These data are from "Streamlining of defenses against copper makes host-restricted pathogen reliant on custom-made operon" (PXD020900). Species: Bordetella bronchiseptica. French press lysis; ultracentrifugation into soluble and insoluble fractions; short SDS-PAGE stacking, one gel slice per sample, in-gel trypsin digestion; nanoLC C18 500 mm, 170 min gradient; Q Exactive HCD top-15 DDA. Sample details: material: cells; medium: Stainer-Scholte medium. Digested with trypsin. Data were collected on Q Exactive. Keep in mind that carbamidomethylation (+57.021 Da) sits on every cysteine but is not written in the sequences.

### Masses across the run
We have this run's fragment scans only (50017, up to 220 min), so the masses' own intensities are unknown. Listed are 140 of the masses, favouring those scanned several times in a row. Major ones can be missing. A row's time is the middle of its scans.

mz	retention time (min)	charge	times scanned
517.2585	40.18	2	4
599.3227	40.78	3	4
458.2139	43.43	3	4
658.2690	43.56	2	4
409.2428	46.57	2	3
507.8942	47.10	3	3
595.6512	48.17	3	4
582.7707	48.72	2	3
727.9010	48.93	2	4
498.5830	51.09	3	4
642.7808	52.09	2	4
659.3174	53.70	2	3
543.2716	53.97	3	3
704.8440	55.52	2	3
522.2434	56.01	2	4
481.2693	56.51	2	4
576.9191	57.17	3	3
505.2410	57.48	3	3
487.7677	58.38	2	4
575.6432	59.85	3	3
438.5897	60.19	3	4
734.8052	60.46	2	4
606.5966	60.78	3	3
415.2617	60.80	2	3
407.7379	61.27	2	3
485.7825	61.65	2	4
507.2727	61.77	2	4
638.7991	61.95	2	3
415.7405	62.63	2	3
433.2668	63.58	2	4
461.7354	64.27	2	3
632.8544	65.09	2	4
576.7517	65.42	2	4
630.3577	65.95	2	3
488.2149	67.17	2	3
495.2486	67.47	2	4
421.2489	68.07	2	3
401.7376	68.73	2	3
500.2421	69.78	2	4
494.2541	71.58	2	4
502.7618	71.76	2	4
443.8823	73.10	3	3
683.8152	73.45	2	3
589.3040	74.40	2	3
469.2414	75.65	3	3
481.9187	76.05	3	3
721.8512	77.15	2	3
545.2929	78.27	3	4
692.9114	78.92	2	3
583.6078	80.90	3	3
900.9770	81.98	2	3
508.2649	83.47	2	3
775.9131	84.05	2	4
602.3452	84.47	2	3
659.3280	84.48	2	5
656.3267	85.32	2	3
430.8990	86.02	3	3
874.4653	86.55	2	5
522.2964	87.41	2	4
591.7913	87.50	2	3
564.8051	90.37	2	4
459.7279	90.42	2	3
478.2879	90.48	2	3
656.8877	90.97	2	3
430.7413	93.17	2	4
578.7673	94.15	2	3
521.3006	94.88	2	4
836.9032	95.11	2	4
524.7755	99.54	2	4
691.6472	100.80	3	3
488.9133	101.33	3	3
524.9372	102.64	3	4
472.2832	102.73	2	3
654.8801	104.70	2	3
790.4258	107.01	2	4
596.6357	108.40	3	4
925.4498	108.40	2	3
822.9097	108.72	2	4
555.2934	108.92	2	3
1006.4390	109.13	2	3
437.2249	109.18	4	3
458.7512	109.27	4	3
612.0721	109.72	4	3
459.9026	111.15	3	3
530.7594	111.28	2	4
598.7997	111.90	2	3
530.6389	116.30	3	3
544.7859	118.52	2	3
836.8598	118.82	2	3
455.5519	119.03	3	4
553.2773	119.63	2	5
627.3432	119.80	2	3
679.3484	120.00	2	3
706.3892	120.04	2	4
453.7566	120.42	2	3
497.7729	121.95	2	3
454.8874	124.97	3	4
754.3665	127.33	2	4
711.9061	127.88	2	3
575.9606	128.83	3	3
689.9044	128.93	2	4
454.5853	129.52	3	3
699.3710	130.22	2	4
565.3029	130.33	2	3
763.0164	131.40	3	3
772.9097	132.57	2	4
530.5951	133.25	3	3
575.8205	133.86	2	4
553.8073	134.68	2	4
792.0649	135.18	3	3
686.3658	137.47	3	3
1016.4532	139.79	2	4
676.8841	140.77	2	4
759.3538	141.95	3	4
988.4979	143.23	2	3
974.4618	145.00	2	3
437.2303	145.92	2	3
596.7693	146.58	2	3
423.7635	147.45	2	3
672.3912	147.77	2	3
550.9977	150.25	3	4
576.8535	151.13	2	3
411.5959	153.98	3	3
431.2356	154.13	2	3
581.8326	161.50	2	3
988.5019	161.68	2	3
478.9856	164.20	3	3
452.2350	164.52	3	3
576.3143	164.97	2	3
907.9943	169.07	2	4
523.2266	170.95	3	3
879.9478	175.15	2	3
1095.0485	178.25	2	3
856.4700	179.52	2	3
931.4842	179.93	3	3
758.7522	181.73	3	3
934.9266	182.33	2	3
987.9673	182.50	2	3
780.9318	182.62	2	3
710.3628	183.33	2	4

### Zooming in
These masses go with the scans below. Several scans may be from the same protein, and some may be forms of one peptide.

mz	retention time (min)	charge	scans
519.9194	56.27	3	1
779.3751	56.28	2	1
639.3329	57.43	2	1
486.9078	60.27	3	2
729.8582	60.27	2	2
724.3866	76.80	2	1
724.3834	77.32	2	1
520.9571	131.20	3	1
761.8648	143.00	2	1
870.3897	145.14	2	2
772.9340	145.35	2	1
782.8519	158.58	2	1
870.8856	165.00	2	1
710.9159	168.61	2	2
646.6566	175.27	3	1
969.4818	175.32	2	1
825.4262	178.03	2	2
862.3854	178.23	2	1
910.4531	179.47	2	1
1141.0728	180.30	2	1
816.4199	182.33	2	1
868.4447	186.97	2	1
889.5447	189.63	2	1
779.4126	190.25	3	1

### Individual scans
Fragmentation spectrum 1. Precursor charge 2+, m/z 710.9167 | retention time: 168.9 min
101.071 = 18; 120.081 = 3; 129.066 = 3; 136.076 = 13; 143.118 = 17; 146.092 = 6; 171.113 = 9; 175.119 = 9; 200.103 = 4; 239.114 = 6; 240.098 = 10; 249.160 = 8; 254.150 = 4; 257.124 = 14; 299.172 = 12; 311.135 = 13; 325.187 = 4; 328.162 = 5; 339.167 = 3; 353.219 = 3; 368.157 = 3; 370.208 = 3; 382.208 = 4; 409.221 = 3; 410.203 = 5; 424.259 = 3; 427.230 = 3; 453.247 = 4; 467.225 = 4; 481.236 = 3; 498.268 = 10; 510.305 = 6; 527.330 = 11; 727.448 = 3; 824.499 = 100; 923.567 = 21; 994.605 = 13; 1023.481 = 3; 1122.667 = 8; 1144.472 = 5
Explained peaks: 101.071 [imm. Q], 143.118 [a2], 171.113 [b2], 175.119 [y1], 200.103 [internal QA], 254.150 [internal PGV], 257.124 [internal QQ], 299.172 [b3], 328.162 [internal QQA], 353.219 [internal PGVV], 370.208 [internal IQQ], 409.221 [b4-H2O], 410.203 [b4-NH3], 427.230 [b4], 481.236 [b5-NH3], 498.268 [b5], 510.305 [y5-NH3], 527.330 [y5], 727.448 [y7], 824.499 [y8], 923.567 [y9], 994.605 [y10], 1122.667 [y11]
Best match: GIQQAVPSLPGVVR
Confidence in the match: 0.99
Protein: Delta-aminolevulinic acid dehydratase (hemB, A0ABR4RIH1)

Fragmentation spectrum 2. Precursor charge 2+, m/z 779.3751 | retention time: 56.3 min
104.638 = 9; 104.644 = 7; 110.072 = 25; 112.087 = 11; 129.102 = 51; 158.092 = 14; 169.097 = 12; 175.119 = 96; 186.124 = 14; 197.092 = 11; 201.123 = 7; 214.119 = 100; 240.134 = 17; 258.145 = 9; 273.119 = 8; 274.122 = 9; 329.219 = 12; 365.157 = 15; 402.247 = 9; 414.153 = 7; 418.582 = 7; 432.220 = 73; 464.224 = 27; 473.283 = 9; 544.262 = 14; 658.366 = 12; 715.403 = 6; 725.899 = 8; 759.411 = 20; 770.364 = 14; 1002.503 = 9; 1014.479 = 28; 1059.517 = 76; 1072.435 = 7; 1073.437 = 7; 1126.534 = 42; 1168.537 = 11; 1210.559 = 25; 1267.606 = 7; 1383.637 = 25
Explained peaks: 112.087 [imm. R-NH3], 158.092 [y1-NH3], 175.119 [y1], 273.119 [y2-NH3], 274.122 [b2], 432.220 [y4], 544.262 [b4], 770.364 [b6], 1014.479 [y9], 1126.534 [b9], 1267.606 [y11-NH3], 1383.637 [b12]
Best match: ICNRPEQIDAADR
Confidence in the match: 0.90
Protein: Imidazole glycerol phosphate synthase subunit HisH (hisH, Q7WDY1)

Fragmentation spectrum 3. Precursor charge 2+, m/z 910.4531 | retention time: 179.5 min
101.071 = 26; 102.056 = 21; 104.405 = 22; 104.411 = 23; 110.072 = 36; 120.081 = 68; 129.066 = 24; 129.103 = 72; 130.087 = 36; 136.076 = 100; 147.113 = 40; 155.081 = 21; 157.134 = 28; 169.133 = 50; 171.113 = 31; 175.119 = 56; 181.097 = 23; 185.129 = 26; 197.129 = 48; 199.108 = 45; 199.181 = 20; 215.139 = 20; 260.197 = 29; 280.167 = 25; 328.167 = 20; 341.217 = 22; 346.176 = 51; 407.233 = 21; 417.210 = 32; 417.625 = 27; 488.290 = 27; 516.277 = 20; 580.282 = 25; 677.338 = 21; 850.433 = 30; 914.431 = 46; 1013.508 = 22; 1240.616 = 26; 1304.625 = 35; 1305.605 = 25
Explained peaks: 101.071 [imm. Q], 102.056 [imm. E], 120.081 [imm. F], 129.103 [y1-H2O], 130.087 [y1-NH3], 136.076 [imm. Y], 147.113 [y1], 169.133 [a2], 171.113 [internal PT-CO], 181.097 [internal PT-H2O], 197.129 [b2], 199.108 [internal PT], 260.197 [y2], 280.167 [b3-H2O], 328.167 [internal PTF-H2O], 346.176 [internal PTF], 407.233 [y3], 488.290 [a5], 516.277 [b5], 850.433 [y8-CH4SO], 914.431 [y8], 1013.508 [y9], 1240.616 [y11-CH4SO], 1304.625 [y11]
Best match: VPTFAYQVSGEYAM(+15.99)IK
Confidence in the match: 0.90
Protein: Delta-aminolevulinic acid dehydratase (hemB, A0ABR4RIH1)

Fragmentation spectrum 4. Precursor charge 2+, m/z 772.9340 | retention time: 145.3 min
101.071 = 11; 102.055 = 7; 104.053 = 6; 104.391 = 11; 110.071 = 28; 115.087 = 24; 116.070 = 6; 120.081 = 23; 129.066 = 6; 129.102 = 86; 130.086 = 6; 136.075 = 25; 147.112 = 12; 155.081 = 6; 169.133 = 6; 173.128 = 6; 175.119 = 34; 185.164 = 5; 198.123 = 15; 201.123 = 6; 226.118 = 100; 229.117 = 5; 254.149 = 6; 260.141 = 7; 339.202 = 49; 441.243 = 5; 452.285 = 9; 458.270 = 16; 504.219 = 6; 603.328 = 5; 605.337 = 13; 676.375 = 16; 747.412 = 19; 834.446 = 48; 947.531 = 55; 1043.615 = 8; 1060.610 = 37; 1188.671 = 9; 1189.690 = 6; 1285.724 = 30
Explained peaks: 101.071 [imm. Q], 104.053 [imm. M], 120.081 [imm. F], 173.128 [internal IS-CO], 175.119 [y1], 198.123 [internal PQ-CO], 201.123 [internal IS], 226.118 [internal PQ], 260.141 [b2], 339.202 [internal PQI], 441.243 [y4-NH3], 452.285 [internal PQII], 458.270 [y4], 605.337 [y5], 676.375 [y6], 747.412 [y7], 834.446 [y8], 947.531 [y9], 1060.610 [y10], 1188.671 [y11], 1285.724 [y12]
Best match: MKPQIISAAFPVSR
Confidence in the match: 0.98
Protein: Delta-aminolevulinic acid dehydratase (hemB, A0ABR4RIH1)

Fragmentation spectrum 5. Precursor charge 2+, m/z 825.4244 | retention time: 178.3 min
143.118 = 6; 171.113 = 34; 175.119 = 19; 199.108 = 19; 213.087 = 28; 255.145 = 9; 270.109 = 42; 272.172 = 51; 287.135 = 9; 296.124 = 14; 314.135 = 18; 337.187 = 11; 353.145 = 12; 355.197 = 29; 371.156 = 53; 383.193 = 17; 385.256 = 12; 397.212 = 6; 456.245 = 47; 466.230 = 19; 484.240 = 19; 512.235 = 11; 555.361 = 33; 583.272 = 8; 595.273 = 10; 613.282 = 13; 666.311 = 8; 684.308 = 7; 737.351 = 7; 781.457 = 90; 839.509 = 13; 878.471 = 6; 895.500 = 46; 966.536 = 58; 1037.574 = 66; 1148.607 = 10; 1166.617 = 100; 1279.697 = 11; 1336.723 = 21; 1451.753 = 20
Explained peaks: 171.113 [a2], 175.119 [y1], 199.108 [b2], 213.087 [internal PD], 255.145 [y2-NH3], 270.109 [internal PDG], 272.172 [y2], 296.124 [b3-H2O], 314.135 [b3], 353.145 [b4-H2O], 371.156 [b4], 383.193 [internal PDGI], 385.256 [y3], 456.245 [a5], 466.230 [b5-H2O], 484.240 [b5], 512.235 [internal PDGIE], 555.361 [y5], 583.272 [internal PDGIEA], 595.273 [b6-H2O], 613.282 [b6], 666.311 [b7-H2O], 737.351 [b8-H2O], 781.457 [y7], 878.471 [y8-NH3], 895.500 [y8], 966.536 [y9], 1037.574 [y10], 1148.607 [y11-H2O], 1166.617 [y11], 1279.697 [y12], 1336.723 [y13], 1451.753 [y14]
Best match: TPDGIEAANPEGLIPR
Confidence in the match: 0.99
Protein: Delta-aminolevulinic acid dehydratase (hemB, A0ABR4RIH1)

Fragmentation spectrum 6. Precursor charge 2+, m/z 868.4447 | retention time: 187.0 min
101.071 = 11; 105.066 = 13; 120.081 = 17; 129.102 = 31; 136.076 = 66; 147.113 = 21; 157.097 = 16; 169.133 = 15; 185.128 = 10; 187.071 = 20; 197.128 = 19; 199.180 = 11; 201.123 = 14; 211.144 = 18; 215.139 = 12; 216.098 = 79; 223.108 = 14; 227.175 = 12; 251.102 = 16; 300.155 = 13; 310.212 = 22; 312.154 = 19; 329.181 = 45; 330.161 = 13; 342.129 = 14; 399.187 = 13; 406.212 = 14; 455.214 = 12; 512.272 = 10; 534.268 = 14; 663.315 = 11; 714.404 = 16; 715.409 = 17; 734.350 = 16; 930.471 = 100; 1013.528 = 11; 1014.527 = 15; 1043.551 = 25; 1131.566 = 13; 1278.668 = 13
Explained peaks: 101.071 [imm. Q], 129.102 [y1-H2O], 136.076 [imm. Y], 147.113 [y1], 223.108 [a2], 251.102 [b2], 300.155 [internal VAE], 310.212 [internal LPV], 406.212 [y3], 534.268 [y4], 663.315 [y5], 734.350 [y6], 930.471 [y8], 1043.551 [y9]
Best match: YSLDTLLPVAEQCVK
Confidence in the match: 0.90
Protein: Delta-aminolevulinic acid dehydratase (hemB, A0ABR4RIH1)

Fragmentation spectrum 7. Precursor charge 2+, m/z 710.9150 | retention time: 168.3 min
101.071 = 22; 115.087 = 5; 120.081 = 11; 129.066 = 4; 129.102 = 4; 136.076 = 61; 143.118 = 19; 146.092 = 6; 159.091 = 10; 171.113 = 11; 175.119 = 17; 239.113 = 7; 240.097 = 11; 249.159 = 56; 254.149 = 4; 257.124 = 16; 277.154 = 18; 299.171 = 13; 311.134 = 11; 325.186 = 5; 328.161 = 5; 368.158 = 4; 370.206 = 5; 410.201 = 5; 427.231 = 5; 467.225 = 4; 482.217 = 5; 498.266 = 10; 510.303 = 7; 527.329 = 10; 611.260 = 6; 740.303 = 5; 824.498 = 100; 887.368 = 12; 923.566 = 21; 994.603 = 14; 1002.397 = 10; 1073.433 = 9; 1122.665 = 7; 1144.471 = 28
Same precursor as scan 1. The peaks in common include scan 1's b4, b5, y1, y5, y8, y9, y10 and y11.
Explained peaks: 101.071 [imm. Q], 143.118 [a2], 171.113 [b2], 175.119 [y1], 254.149 [internal PGV], 257.124 [internal QQ], 299.171 [b3], 328.161 [internal QQA], 370.206 [internal IQQ], 410.201 [b4-NH3], 427.231 [b4], 498.266 [b5], 510.303 [y5-NH3], 527.329 [y5], 824.498 [y8], 923.566 [y9], 994.603 [y10], 1122.665 [y11]
Best match: GIQQAVPSLPGVVR
Confidence in the match: 0.99
Protein: Delta-aminolevulinic acid dehydratase (hemB, A0ABR4RIH1)
Probable co-eluting peptide: YIAADFEECFR/2 at m/z 710.81, with 277.154 [b2], 482.217 [y3], 611.260 [y4], 740.303 [y5], 887.368 [y6], 1002.397 [y7], 1073.433 [y8], 1144.471 [y9]

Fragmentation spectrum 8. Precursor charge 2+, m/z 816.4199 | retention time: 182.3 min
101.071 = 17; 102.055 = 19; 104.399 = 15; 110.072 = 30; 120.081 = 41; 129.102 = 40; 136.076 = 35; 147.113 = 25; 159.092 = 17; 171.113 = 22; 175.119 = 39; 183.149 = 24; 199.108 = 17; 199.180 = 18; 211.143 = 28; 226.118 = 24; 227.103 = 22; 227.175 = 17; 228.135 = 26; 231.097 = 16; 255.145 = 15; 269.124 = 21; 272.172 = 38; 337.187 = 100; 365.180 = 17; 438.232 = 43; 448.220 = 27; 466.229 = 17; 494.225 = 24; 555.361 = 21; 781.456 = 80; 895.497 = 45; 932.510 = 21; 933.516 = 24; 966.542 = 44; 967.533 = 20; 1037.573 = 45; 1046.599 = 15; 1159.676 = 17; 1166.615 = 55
Against scan 5, this peptide measures about 18.01 Da lighter. Recurring here: scan 5's y1, y2, y5, y7, y8, y9, y10 and y11. Moved by the same mass: scan 5's b5 to 466.229.
Explained peaks: 102.055 [imm. E], 171.113 [a2], 175.119 [y1], 199.108 [b2], 255.145 [y2-NH3], 272.172 [y2], 365.180 [internal PD(-18.01)GI], 438.232 [a5], 448.220 [b5-H2O], 466.229 [b5], 494.225 [internal PD(-18.01)GIE], 555.361 [y5], 781.456 [y7], 895.497 [y8], 966.542 [y9], 1037.573 [y10], 1166.615 [y11]
Best match: TPD(-18.01)GIEAANPEGLIPR
Confidence in the match: 0.85
Protein: Delta-aminolevulinic acid dehydratase (hemB, A0ABR4RIH1)

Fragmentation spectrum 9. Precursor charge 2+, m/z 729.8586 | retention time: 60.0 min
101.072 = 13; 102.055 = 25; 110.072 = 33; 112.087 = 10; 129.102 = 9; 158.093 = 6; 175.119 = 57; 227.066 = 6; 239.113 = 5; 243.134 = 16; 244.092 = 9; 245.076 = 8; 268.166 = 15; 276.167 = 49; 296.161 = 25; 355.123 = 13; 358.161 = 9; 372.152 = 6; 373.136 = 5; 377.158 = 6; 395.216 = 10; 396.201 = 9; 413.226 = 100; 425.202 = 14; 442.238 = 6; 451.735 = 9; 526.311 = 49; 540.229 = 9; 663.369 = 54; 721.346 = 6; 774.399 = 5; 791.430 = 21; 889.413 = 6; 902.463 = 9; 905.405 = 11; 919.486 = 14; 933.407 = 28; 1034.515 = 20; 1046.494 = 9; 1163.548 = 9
Explained peaks: 101.072 [imm. Q], 102.055 [imm. E], 110.072 [imm. H], 112.087 [imm. R-NH3], 158.093 [y1-NH3], 175.119 [y1], 227.066 [internal ED-H2O], 239.113 [internal HT], 243.134 [internal LE], 244.092 [internal DQ], 245.076 [internal ED], 268.166 [a3], 276.167 [y2], 296.161 [b3], 355.123 [internal EDQ-H2O], 358.161 [internal LED], 372.152 [internal DQQ], 373.136 [internal EDQ], 395.216 [y3-H2O], 396.201 [y3-NH3], 413.226 [y3], 425.202 [b4], 451.735 [y7-NH3²⁺], 526.311 [y4], 540.229 [b5], 663.369 [y5], 721.346 [p-NH3²⁺], 774.399 [y6-NH3], 791.430 [y6], 902.463 [y7-NH3], 919.486 [y7], 933.407 [b8], 1034.515 [y8], 1046.494 [b9], 1163.548 [y9]
Best match: (-17.03)-QALEDQQHIHTR
Confidence in the match: 0.99
Protein: Delta-aminolevulinic acid dehydratase (hemB, A0ABR4RIH1)

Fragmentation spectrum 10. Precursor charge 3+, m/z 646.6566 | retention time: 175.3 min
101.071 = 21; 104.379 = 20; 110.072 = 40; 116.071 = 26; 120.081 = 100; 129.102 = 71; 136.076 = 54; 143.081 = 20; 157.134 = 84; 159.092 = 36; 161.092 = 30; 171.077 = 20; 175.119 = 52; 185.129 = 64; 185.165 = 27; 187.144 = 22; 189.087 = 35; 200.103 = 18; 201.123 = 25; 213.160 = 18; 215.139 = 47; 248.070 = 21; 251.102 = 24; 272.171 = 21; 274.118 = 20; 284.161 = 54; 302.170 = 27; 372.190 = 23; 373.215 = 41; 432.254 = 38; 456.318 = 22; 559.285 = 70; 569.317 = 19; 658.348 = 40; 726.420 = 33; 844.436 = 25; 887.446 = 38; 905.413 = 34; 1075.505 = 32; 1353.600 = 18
Explained peaks: 110.072 [imm. H], 120.081 [imm. F], 136.076 [imm. Y], 157.134 [internal IA-CO], 161.092 [a2], 171.077 [b2-H2O], 175.119 [y1], 185.129 [internal IA], 185.165 [internal IV-CO], 187.144 [internal TI-CO], 189.087 [b2], 213.160 [internal IV], 215.139 [internal TI], 284.161 [b3-H2O], 302.170 [b3], 373.215 [b4], 432.254 [y4], 569.317 [y5], 887.446 [y8], 1075.505 [y10], 1353.600 [y12]
Best match: STIAIVDYGMGNFHSVAR
Confidence in the match: 0.99
Protein: Imidazole glycerol phosphate synthase subunit HisH (hisH, Q7WDY1)

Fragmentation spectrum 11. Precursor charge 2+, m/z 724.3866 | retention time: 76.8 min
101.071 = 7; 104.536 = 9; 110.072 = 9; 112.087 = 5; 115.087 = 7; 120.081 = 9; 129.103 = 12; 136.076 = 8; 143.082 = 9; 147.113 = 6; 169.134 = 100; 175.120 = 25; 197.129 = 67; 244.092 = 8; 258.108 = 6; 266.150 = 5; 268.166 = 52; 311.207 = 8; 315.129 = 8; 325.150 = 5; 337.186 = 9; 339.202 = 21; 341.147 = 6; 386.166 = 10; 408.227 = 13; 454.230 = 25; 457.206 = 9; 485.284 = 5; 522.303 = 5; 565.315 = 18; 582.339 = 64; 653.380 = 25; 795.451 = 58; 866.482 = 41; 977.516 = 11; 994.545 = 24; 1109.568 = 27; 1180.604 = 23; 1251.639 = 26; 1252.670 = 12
Explained peaks: 101.071 [imm. Q], 112.087 [imm. R-NH3], 115.087 [internal AA-CO], 143.082 [internal AA], 169.134 [a2], 175.120 [y1], 197.129 [b2], 244.092 [internal DQ], 258.108 [internal AAD], 266.150 [internal APP], 268.166 [b3], 311.207 [a4], 315.129 [internal ADQ], 337.186 [internal AAPP], 339.202 [b4], 386.166 [internal AADQ], 408.227 [internal PPAAA], 454.230 [b5], 485.284 [y5], 565.315 [y6-NH3], 582.339 [y6], 653.380 [y7], 795.451 [y9], 866.482 [y10], 977.516 [y11-NH3], 994.545 [y11], 1109.568 [y12], 1180.604 [y13], 1251.639 [y14]
Best match: PVAADQAAAAPPAAAR
Confidence in the match: 0.99
Protein: Imidazole glycerol phosphate synthase subunit HisH (hisH, Q7WDY1)

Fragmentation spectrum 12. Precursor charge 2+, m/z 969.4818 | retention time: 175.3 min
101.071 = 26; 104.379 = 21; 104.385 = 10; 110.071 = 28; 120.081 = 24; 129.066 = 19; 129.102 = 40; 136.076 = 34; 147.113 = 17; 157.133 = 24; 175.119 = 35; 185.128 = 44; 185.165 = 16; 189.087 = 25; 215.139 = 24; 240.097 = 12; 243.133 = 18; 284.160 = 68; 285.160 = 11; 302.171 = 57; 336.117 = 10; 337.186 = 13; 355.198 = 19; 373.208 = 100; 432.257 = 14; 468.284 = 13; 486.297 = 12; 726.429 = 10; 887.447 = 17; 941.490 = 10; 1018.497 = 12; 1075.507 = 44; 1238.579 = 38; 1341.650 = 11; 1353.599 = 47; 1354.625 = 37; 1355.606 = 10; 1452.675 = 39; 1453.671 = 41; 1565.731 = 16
Same neutral mass as scan 10, at another charge and at about the same time. The peaks in common include scan 10's b2, b3, b4, y1, y4, y8, y10 and y12.
Explained peaks: 110.071 [imm. H], 120.081 [imm. F], 136.076 [imm. Y], 157.133 [internal IA-CO], 175.119 [y1], 185.128 [internal IA], 189.087 [b2], 215.139 [internal TI], 284.160 [b3-H2O], 302.171 [b3], 336.117 [internal DYG], 355.198 [b4-H2O], 373.208 [b4], 432.257 [y4], 468.284 [b5-H2O], 486.297 [b5], 887.447 [y8], 1018.497 [y9], 1075.507 [y10], 1238.579 [y11], 1353.599 [y12], 1452.675 [y13], 1453.671 [y13+i]
Best match: STIAIVDYGMGNFHSVAR
Confidence in the match: 0.99
Protein: Imidazole glycerol phosphate synthase subunit HisH (hisH, Q7WDY1)

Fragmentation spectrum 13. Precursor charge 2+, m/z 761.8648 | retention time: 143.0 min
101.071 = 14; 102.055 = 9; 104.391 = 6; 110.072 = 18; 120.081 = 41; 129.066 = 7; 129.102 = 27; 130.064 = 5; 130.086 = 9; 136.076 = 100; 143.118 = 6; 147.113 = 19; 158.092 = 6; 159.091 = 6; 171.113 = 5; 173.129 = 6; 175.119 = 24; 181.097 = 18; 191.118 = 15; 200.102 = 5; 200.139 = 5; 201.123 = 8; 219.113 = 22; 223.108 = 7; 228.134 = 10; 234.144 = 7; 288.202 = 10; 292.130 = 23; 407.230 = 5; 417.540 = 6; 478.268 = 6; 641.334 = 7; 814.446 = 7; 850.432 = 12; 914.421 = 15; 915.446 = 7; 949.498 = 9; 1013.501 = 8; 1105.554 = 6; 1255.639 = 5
Relative to scan 3, this peptide measures about 297.18 Da lighter. Recurring here: scan 3's y1, y3, y8 and y9.
Explained peaks: 101.071 [imm. Q], 102.055 [imm. E], 120.081 [imm. F], 129.102 [y1-H2O], 130.086 [y1-NH3], 136.076 [imm. Y], 147.113 [y1], 191.118 [a2], 200.139 [internal QV-CO], 219.113 [b2], 228.134 [internal QV], 292.130 [internal YQ], 407.230 [y3], 478.268 [y4], 641.334 [y5], 850.432 [y8-CH4SO], 914.421 [y8], 949.498 [y9-CH4SO], 1013.501 [y9]
Best match: FAYQVSGEYAM(+15.99)IK
Confidence in the match: 0.99
Protein: Delta-aminolevulinic acid dehydratase (hemB, A0ABR4RIH1)

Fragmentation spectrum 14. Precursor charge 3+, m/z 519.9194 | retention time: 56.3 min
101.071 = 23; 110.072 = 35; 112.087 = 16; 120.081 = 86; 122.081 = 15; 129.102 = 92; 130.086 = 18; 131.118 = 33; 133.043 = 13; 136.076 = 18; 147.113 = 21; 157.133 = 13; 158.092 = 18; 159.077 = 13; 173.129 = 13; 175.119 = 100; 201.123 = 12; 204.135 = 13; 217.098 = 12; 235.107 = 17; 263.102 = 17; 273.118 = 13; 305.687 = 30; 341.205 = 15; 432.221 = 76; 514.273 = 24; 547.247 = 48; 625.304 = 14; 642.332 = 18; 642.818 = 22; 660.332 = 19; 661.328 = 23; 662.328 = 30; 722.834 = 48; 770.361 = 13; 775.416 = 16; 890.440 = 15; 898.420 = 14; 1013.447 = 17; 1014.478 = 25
The same neutral mass as scan 2, in a different charge state and at about the same time. Shared peaks include that scan's b6, y1, y4 and y9.
Explained peaks: 101.071 [imm. Q], 112.087 [imm. R-NH3], 133.043 [imm. C(cam)], 158.092 [y1-NH3], 175.119 [y1], 273.118 [y2-NH3], 432.221 [y4], 547.247 [y5], 642.818 [y11²⁺], 660.332 [y6], 722.834 [y12²⁺], 770.361 [b6], 898.420 [b7], 1014.478 [y9]
Best match: ICNRPEQIDAADR
Confidence in the match: 0.99
Protein: Imidazole glycerol phosphate synthase subunit HisH (hisH, Q7WDY1)

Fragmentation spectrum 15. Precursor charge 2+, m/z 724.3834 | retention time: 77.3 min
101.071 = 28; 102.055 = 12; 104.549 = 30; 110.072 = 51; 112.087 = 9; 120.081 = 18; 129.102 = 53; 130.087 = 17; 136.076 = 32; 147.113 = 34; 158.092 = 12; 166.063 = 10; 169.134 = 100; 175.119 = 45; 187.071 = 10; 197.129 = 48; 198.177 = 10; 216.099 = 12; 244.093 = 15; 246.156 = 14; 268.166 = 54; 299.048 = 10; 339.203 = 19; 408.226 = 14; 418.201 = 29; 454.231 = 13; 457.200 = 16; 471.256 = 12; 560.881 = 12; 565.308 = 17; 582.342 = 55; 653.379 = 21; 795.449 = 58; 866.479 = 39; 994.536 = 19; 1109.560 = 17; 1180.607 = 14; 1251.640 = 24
Same precursor as scan 11. The peaks in common include that scan's y6, y7, y9, y10, y11, y12, y13 and y14.
Explained peaks: 101.071 [imm. Q], 112.087 [imm. R-NH3], 158.092 [y1-NH3], 169.134 [a2], 175.119 [y1], 187.071 [internal AD], 197.129 [b2], 216.099 [internal DQ-CO], 244.093 [internal DQ], 246.156 [y2], 268.166 [b3], 339.203 [b4], 408.226 [internal PPAAA], 454.231 [b5], 565.308 [y6-NH3], 582.342 [y6], 653.379 [y7], 795.449 [y9], 866.479 [y10], 994.536 [y11], 1109.560 [y12], 1180.607 [y13], 1251.640 [y14]
Best match: PVAADQAAAAPPAAAR
Confidence in the match: 0.99
Protein: Imidazole glycerol phosphate synthase subunit HisH (hisH, Q7WDY1)

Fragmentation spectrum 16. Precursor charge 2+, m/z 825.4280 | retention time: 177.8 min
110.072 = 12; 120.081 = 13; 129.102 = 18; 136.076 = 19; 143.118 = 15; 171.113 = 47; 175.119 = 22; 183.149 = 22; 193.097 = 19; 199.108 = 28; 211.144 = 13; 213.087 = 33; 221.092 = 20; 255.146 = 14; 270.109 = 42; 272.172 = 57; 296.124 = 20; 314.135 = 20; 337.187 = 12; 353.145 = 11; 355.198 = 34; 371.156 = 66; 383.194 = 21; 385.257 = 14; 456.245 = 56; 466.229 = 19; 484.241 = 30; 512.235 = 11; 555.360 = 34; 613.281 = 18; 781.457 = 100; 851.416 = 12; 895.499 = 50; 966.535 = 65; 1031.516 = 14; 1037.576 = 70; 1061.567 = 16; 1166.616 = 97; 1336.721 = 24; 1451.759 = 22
The same precursor as scan 5. The peaks in common include that scan's y5, y7, y8, y9, y10, y11, y13 and y14.
Explained peaks: 171.113 [a2], 175.119 [y1], 183.149 [internal IP-CO], 199.108 [b2], 211.144 [internal IP], 213.087 [internal PD], 255.146 [y2-NH3], 270.109 [internal PDG], 272.172 [y2], 296.124 [b3-H2O], 314.135 [b3], 353.145 [b4-H2O], 371.156 [b4], 383.194 [internal PDGI], 385.257 [y3], 456.245 [a5], 466.229 [b5-H2O], 484.241 [b5], 512.235 [internal PDGIE], 555.360 [y5], 613.281 [b6], 781.457 [y7], 895.499 [y8], 966.535 [y9], 1037.576 [y10], 1166.616 [y11], 1336.721 [y13], 1451.759 [y14]
Best match: TPDGIEAANPEGLIPR
Confidence in the match: 0.99
Protein: Delta-aminolevulinic acid dehydratase (hemB, A0ABR4RIH1)

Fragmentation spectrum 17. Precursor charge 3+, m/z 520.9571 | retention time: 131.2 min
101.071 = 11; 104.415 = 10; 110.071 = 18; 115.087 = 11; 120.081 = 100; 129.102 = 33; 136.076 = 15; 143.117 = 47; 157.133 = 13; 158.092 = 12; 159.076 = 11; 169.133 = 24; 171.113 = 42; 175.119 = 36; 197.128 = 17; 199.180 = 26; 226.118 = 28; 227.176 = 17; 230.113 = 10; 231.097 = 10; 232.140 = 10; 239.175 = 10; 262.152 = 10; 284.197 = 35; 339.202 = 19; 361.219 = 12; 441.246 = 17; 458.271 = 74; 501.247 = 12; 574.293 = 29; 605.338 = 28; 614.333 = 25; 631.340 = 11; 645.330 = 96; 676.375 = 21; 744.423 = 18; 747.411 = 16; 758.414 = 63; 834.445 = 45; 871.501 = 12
Compared with scan 4, this peptide measures about 16.00 Da heavier. Shared peaks include scan 4's y1, y4, y5, y6, y7 and y8.
Explained peaks: 101.071 [imm. Q], 120.081 [imm. F], 158.092 [y1-NH3], 175.119 [y1], 230.113 [internal SAA], 262.152 [y2], 339.202 [internal PQI], 361.219 [y3], 441.246 [y4-NH3], 458.271 [y4], 501.247 [b4], 605.338 [y5], 614.333 [b5], 676.375 [y6], 747.411 [y7], 834.445 [y8]
Best match: M(+15.99)KPQIISAAFPVSR
Confidence in the match: 0.99
Protein: Delta-aminolevulinic acid dehydratase (hemB, A0ABR4RIH1)

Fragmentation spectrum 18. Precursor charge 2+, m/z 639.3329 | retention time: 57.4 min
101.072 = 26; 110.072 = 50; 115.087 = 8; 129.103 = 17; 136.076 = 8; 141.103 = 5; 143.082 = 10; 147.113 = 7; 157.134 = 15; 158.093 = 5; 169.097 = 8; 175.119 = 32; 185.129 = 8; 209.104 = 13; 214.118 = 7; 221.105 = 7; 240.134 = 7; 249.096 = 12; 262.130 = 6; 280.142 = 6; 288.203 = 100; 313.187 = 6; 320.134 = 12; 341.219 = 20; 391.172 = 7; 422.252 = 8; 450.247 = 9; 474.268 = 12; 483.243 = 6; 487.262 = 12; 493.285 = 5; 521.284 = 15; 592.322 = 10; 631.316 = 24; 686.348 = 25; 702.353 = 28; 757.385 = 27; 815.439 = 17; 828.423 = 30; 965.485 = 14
Explained peaks: 101.072 [imm. Q], 110.072 [imm. H], 141.103 [internal AP-CO], 157.134 [a2], 158.093 [y1-NH3], 169.097 [internal AP], 175.119 [y1], 185.129 [b2], 209.104 [internal HA], 240.134 [internal AAP], 280.142 [internal HAA], 288.203 [y2], 313.187 [b3], 422.252 [a4], 450.247 [b4], 474.268 [y4], 483.243 [y9²⁺], 493.285 [a5], 521.284 [b5], 592.322 [b6], 686.348 [y6], 757.385 [y7], 828.423 [y8], 965.485 [y9]
Best match: ALQHAAPDADIR
Confidence in the match: 0.99
Protein: Imidazole glycerol phosphate synthase subunit HisH (hisH, Q7WDY1)
Probable co-eluting peptide: AAATM(+15.99)LAGSPGSAR/2 at m/z 638.82, with 143.082 [b2], 214.118 [b3], 487.262 [y5], 631.316 [y7], 702.353 [y8], 815.439 [y9]

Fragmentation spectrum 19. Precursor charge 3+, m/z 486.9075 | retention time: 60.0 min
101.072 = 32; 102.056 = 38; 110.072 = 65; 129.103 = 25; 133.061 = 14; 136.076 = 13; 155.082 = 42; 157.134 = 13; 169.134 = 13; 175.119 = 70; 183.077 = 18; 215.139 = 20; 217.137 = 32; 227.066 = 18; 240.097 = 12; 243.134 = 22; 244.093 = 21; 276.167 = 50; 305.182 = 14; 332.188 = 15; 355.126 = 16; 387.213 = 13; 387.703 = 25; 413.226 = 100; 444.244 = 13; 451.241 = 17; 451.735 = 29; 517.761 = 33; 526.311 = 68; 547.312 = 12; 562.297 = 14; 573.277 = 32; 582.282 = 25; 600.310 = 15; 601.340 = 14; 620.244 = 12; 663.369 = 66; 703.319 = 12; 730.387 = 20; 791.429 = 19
Same neutral mass as scan 9, in a different charge state and at about the same time. Recurring here: that scan's y1, y2, y3, y4, y5 and y6.
Explained peaks: 101.072 [imm. Q], 102.056 [imm. E], 110.072 [imm. H], 155.082 [a2], 175.119 [y1], 183.077 [b2], 215.139 [internal LE-CO], 243.134 [internal LE], 244.093 [internal DQ], 276.167 [y2], 332.188 [y5²⁺], 387.213 [y6-H2O²⁺], 387.703 [y6-NH3²⁺], 413.226 [y3], 451.241 [y7-H2O²⁺], 451.735 [y7-NH3²⁺], 517.761 [y8²⁺], 526.311 [y4], 573.277 [y9-H2O²⁺], 582.282 [y9²⁺], 663.369 [y5], 791.429 [y6]
Best match: (-17.03)-QALEDQQHIHTR
Confidence in the match: 0.99
Protein: Delta-aminolevulinic acid dehydratase (hemB, A0ABR4RIH1)

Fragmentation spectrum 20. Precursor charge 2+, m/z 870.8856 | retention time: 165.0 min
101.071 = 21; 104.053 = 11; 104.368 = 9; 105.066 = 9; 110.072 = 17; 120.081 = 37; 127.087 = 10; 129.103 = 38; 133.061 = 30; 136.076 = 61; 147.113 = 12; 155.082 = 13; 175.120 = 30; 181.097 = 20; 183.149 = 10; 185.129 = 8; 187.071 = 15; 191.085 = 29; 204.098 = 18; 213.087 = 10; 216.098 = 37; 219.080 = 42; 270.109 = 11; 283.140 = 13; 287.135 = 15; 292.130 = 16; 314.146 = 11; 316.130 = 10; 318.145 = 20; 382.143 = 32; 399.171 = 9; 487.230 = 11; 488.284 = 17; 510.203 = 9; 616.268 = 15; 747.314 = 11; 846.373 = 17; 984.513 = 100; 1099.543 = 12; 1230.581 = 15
Explained peaks: 101.071 [imm. Q], 104.053 [imm. M], 136.076 [imm. Y], 155.082 [b2-CH4SO], 175.120 [y1], 185.129 [internal AL], 191.085 [a2], 213.087 [internal DP], 219.080 [b2], 270.109 [internal DPG], 292.130 [internal YQ], 318.145 [b3-CH4SO], 382.143 [b3], 488.284 [y4], 510.203 [b4], 984.513 [y9], 1099.543 [y10], 1230.581 [y11]
Best match: M(+15.99)AYQMDPGNIDEALR via the M+1 peak
Confidence in the match: 0.98
Protein: Delta-aminolevulinic acid dehydratase (hemB, A0ABR4RIH1)

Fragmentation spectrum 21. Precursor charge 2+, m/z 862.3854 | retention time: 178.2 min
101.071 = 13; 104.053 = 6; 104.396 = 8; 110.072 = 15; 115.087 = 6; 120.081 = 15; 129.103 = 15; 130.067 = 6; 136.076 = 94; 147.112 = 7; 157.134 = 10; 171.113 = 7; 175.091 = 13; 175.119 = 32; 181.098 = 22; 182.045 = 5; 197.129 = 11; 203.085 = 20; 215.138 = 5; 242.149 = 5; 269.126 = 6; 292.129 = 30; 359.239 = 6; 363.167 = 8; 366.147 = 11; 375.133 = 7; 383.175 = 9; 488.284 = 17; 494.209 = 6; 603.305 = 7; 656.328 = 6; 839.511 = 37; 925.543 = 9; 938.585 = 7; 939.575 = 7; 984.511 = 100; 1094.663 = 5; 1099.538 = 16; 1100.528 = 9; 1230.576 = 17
Explained peaks: 101.071 [imm. Q], 104.053 [imm. M], 136.076 [imm. Y], 175.091 [a2], 175.119 [y1], 203.085 [b2], 269.126 [internal PGN], 292.129 [internal YQ], 359.239 [y3], 363.167 [internal AYQ], 366.147 [b3], 375.133 [internal QMD], 488.284 [y4], 494.209 [b4], 603.305 [y5], 984.511 [y9], 1099.538 [y10], 1230.576 [y11]
Best match: MAYQMDPGNIDEALR
Confidence in the match: 0.90
Protein: Delta-aminolevulinic acid dehydratase (hemB, A0ABR4RIH1)

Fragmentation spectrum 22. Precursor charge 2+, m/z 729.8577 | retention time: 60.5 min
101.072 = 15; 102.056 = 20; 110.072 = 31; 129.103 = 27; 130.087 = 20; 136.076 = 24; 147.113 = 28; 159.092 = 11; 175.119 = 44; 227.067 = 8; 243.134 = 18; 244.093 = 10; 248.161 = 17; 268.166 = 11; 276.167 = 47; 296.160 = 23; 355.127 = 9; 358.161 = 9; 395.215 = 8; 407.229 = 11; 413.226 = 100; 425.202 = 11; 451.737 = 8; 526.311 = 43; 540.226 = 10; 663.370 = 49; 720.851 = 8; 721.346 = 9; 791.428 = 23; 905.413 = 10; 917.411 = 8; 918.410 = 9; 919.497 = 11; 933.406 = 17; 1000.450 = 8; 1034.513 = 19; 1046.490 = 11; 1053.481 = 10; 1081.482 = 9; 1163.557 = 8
Same neutral mass as scan 19, in a different charge state. The peaks in common include that scan's y1, y2, y3, y4, y5 and y6.
Explained peaks: 101.072 [imm. Q], 102.056 [imm. E], 110.072 [imm. H], 175.119 [y1], 243.134 [internal LE], 244.093 [internal DQ], 268.166 [a3], 276.167 [y2], 296.160 [b3], 358.161 [internal LED], 395.215 [y3-H2O], 413.226 [y3], 425.202 [b4], 451.737 [y7-NH3²⁺], 526.311 [y4], 540.226 [b5], 663.370 [y5], 720.851 [p-H2O²⁺], 721.346 [p-NH3²⁺], 791.428 [y6], 905.413 [a8], 933.406 [b8], 1034.513 [y8], 1046.490 [b9], 1163.557 [y9]
Best match: (-17.03)-QALEDQQHIHTR
Confidence in the match: 0.99
Protein: Delta-aminolevulinic acid dehydratase (hemB, A0ABR4RIH1)

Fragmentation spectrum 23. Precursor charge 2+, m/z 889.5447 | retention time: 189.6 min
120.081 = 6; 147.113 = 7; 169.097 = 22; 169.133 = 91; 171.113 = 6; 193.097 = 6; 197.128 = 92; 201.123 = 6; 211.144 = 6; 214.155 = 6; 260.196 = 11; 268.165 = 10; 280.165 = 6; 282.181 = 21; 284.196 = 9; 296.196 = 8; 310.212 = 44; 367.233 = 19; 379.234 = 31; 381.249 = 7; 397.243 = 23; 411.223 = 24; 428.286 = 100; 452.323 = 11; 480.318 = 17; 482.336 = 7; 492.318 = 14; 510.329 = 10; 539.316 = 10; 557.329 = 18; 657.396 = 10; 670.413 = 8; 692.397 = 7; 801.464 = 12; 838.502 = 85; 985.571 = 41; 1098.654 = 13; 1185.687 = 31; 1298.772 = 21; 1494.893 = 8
Explained peaks: 120.081 [imm. F], 147.113 [y1], 169.097 [internal PA], 169.133 [internal PV-CO], 171.113 [b2], 197.128 [internal PV], 201.123 [internal LS], 211.144 [internal IP], 260.196 [y2], 268.165 [internal GIP], 282.181 [internal PAI], 284.196 [b3], 310.212 [internal IPV], 367.233 [internal GIPV], 381.249 [b4], 397.243 [internal PVLS], 411.223 [internal PAIE], 428.286 [y4], 452.323 [a5], 480.318 [b5], 510.329 [internal PVLSL], 539.316 [y5-H2O], 557.329 [y5], 657.396 [internal PVLSLF], 670.413 [y6], 838.502 [y8], 985.571 [y9], 1098.654 [y10], 1185.687 [y11], 1298.772 [y12], 1494.893 [y14]
Best match: LGIPVLSLFPAIEPALK
Confidence in the match: 0.99
Protein: Delta-aminolevulinic acid dehydratase (hemB, A0ABR4RIH1)

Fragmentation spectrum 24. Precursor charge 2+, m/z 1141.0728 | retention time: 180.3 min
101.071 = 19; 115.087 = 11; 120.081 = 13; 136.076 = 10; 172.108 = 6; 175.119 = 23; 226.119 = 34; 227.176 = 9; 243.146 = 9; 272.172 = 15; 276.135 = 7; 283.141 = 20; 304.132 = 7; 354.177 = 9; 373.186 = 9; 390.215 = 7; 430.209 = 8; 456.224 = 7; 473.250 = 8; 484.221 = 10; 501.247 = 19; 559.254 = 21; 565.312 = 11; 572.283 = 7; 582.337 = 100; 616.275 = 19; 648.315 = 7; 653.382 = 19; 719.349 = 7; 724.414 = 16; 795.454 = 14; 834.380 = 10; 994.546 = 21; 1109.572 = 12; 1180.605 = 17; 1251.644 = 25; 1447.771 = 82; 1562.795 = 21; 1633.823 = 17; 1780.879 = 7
Against scan 11, the neutral mass is about 833.37 Da heavier. Recurring here: scan 11's y1, y6, y9, y11, y12, y13 and y14.
Explained peaks: 101.071 [imm. Q], 120.081 [imm. F], 175.119 [y1], 226.119 [internal PQ], 276.135 [b3], 283.141 [internal GPQ], 354.177 [internal AGPQ], 373.186 [b4], 430.209 [internal GPQF], 473.250 [a5], 484.221 [b5-NH3], 501.247 [b5], 559.254 [internal PQFAD], 565.312 [y6-NH3], 582.337 [y6], 648.315 [b6], 719.349 [b7], 724.414 [y8], 795.454 [y9], 834.380 [b8], 994.546 [y11], 1109.572 [y12], 1180.605 [y13], 1251.644 [y14], 1447.771 [y16], 1562.795 [y17], 1633.823 [y18]
Best match: FAGPQFADPVAADQAAAAPPAAAR
Confidence in the match: 0.99
Protein: Imidazole glycerol phosphate synthase subunit HisH (hisH, Q7WDY1)

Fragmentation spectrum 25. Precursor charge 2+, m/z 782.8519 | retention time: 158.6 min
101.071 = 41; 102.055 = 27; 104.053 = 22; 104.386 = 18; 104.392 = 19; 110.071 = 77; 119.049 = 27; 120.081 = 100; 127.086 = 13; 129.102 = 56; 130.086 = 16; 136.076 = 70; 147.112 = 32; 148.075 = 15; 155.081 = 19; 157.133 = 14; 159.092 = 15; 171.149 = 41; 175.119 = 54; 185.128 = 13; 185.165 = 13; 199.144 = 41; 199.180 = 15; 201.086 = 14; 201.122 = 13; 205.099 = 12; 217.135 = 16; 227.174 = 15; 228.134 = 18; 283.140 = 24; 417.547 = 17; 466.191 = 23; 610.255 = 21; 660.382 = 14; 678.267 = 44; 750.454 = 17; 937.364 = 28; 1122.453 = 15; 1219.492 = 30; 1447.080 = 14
Explained peaks: 101.071 [imm. Q], 104.053 [imm. M], 120.081 [imm. F], 171.149 [a2], 175.119 [y1], 199.144 [b2], 283.140 [internal PGQ], 466.191 [y3], 610.255 [y11²⁺], 678.267 [y5], 937.364 [y8], 1122.453 [y10], 1219.492 [y11]
Best match: VVFPGQGAMPDCMR
Confidence in the match: 0.90
Protein: Imidazole glycerol phosphate synthase subunit HisH (hisH, Q7WDY1)

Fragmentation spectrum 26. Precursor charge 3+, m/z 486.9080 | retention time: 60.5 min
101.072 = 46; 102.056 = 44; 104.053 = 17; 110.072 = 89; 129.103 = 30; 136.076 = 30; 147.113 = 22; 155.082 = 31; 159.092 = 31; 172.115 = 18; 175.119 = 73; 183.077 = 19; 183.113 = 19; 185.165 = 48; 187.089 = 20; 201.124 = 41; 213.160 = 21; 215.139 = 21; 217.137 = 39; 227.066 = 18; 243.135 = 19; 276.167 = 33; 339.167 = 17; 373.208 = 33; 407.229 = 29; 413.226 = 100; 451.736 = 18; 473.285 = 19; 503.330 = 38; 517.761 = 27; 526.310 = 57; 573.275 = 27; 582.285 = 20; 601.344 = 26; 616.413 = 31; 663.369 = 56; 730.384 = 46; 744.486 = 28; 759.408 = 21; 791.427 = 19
Same neutral mass as scan 9, at another charge. Recurring here: scan 9's y1, y2, y3, y4, y5 and y6.
Explained peaks: 101.072 [imm. Q], 102.056 [imm. E], 110.072 [imm. H], 155.082 [a2], 175.119 [y1], 183.077 [b2], 215.139 [internal LE-CO], 243.135 [internal LE], 276.167 [y2], 413.226 [y3], 451.736 [y7-NH3²⁺], 517.761 [y8²⁺], 526.310 [y4], 573.275 [y9-H2O²⁺], 582.285 [y9²⁺], 663.369 [y5], 791.427 [y6]
Best match: (-17.03)-QALEDQQHIHTR
Confidence in the match: 0.99
Protein: Delta-aminolevulinic acid dehydratase (hemB, A0ABR4RIH1)

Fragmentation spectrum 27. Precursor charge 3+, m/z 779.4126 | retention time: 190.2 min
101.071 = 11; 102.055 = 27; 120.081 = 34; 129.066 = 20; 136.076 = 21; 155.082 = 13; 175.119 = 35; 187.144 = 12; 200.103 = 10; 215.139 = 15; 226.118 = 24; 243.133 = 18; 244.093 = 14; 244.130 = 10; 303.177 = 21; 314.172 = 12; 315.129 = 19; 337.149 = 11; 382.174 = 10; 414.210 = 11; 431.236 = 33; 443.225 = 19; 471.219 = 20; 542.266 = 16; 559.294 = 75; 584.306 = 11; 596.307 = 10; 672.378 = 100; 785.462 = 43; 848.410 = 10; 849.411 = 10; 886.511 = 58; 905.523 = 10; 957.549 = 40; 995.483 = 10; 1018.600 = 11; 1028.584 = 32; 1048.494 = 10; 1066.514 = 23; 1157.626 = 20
Explained peaks: 101.071 [a2], 102.055 [imm. E], 120.081 [imm. F], 129.066 [b2], 136.076 [imm. Y], 175.119 [y1], 187.144 [internal LT-CO], 200.103 [b3], 215.139 [internal LT], 226.118 [internal AAT-H2O], 243.133 [internal LE], 244.093 [internal GAD], 244.130 [internal AAT], 303.177 [y2], 314.172 [internal ALE], 315.129 [b4], 382.174 [internal YFA], 414.210 [y3-NH3], 431.236 [y3], 443.225 [a6], 471.219 [b6], 542.266 [y4-NH3], 559.294 [y4], 584.306 [b7], 672.378 [y5], 785.462 [y6], 848.410 [b9], 849.411 [b9+i], 886.511 [y7], 957.549 [y8], 995.483 [b10], 1028.584 [y9], 1066.514 [b11], 1157.626 [y10]
Best match: AGADGVLTYFALEAATLLQQQR
Confidence in the match: 0.99
Protein: Delta-aminolevulinic acid dehydratase (hemB, A0ABR4RIH1)

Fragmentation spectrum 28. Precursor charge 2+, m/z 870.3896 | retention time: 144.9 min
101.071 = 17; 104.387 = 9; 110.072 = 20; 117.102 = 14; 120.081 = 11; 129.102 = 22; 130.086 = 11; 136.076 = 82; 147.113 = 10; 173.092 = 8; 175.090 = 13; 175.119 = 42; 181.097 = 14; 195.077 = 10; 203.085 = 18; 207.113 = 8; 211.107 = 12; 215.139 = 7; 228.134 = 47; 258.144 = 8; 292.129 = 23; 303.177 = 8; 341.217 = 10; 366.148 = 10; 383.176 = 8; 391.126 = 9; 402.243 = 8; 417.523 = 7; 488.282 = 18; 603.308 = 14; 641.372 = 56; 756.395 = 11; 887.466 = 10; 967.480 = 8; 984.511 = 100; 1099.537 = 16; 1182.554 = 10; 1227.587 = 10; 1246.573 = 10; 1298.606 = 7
Against scan 21, this peptide measures about 16.01 Da heavier. Recurring here: that scan's b2, b3, y1, y4, y5, y9 and y10. Moved by the same mass: scan 21's y11 to 1246.573.
Explained peaks: 101.071 [imm. Q], 136.076 [imm. Y], 175.090 [a2], 175.119 [y1], 203.085 [b2], 228.134 [internal NI], 292.129 [internal YQ], 366.148 [b3], 391.126 [internal QM(+15.99)D], 488.282 [y4], 603.308 [y5], 887.466 [y8], 967.480 [y9-NH3], 984.511 [y9], 1099.537 [y10], 1246.573 [y11]
Best match: MAYQM(+15.99)DPGNIDEALR
Confidence in the match: 0.99
Protein: Delta-aminolevulinic acid dehydratase (hemB, A0ABR4RIH1)

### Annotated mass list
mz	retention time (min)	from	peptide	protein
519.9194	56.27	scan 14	ICNRPEQIDAADR	hisH
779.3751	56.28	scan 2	ICNRPEQIDAADR	hisH
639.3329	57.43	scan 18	ALQHAAPDADIR	hisH
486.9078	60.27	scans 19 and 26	(-17.03)-QALEDQQHIHTR	hemB
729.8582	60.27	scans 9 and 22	(-17.03)-QALEDQQHIHTR	hemB
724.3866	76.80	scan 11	PVAADQAAAAPPAAAR	hisH
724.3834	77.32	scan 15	PVAADQAAAAPPAAAR	hisH
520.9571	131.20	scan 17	M(+15.99)KPQIISAAFPVSR	hemB
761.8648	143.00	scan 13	FAYQVSGEYAM(+15.99)IK	hemB
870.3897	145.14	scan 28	MAYQM(+15.99)DPGNIDEALR	hemB
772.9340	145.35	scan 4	MKPQIISAAFPVSR	hemB
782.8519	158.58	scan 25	VVFPGQGAMPDCMR	hisH
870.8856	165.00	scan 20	M(+15.99)AYQMDPGNIDEALR via the M+1 peak	hemB
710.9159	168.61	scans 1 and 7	GIQQAVPSLPGVVR	hemB
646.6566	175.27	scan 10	STIAIVDYGMGNFHSVAR	hisH
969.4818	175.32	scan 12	STIAIVDYGMGNFHSVAR	hisH
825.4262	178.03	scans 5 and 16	TPDGIEAANPEGLIPR	hemB
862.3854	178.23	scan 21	MAYQMDPGNIDEALR	hemB
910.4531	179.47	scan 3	VPTFAYQVSGEYAM(+15.99)IK	hemB
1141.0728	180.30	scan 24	FAGPQFADPVAADQAAAAPPAAAR	hisH
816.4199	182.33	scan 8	TPD(-18.01)GIEAANPEGLIPR	hemB
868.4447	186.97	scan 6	YSLDTLLPVAEQCVK	hemB
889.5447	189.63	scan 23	LGIPVLSLFPAIEPALK	hemB
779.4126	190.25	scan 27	AGADGVLTYFALEAATLLQQQR	hemB

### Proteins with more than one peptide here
- Scans 1, 3, 4, 5, 6, 7, 8, 9, 13, 16, 17, 19, 20, 21, 22, 23, 26, 27 and 28: 10 peptides of Delta-aminolevulinic acid dehydratase (hemB, A0ABR4RIH1). These scans cover residues 1-14, 49-110, 187-198, 230-244, 278-293 and 317-338 of its 338 residues.
- Scans 2, 10, 11, 12, 14, 15, 18, 24 and 25: 6 peptides of Imidazole glycerol phosphate synthase subunit HisH (hisH, Q7WDY1). These scans cover residues 2-58 and 110-133 of its 225 residues.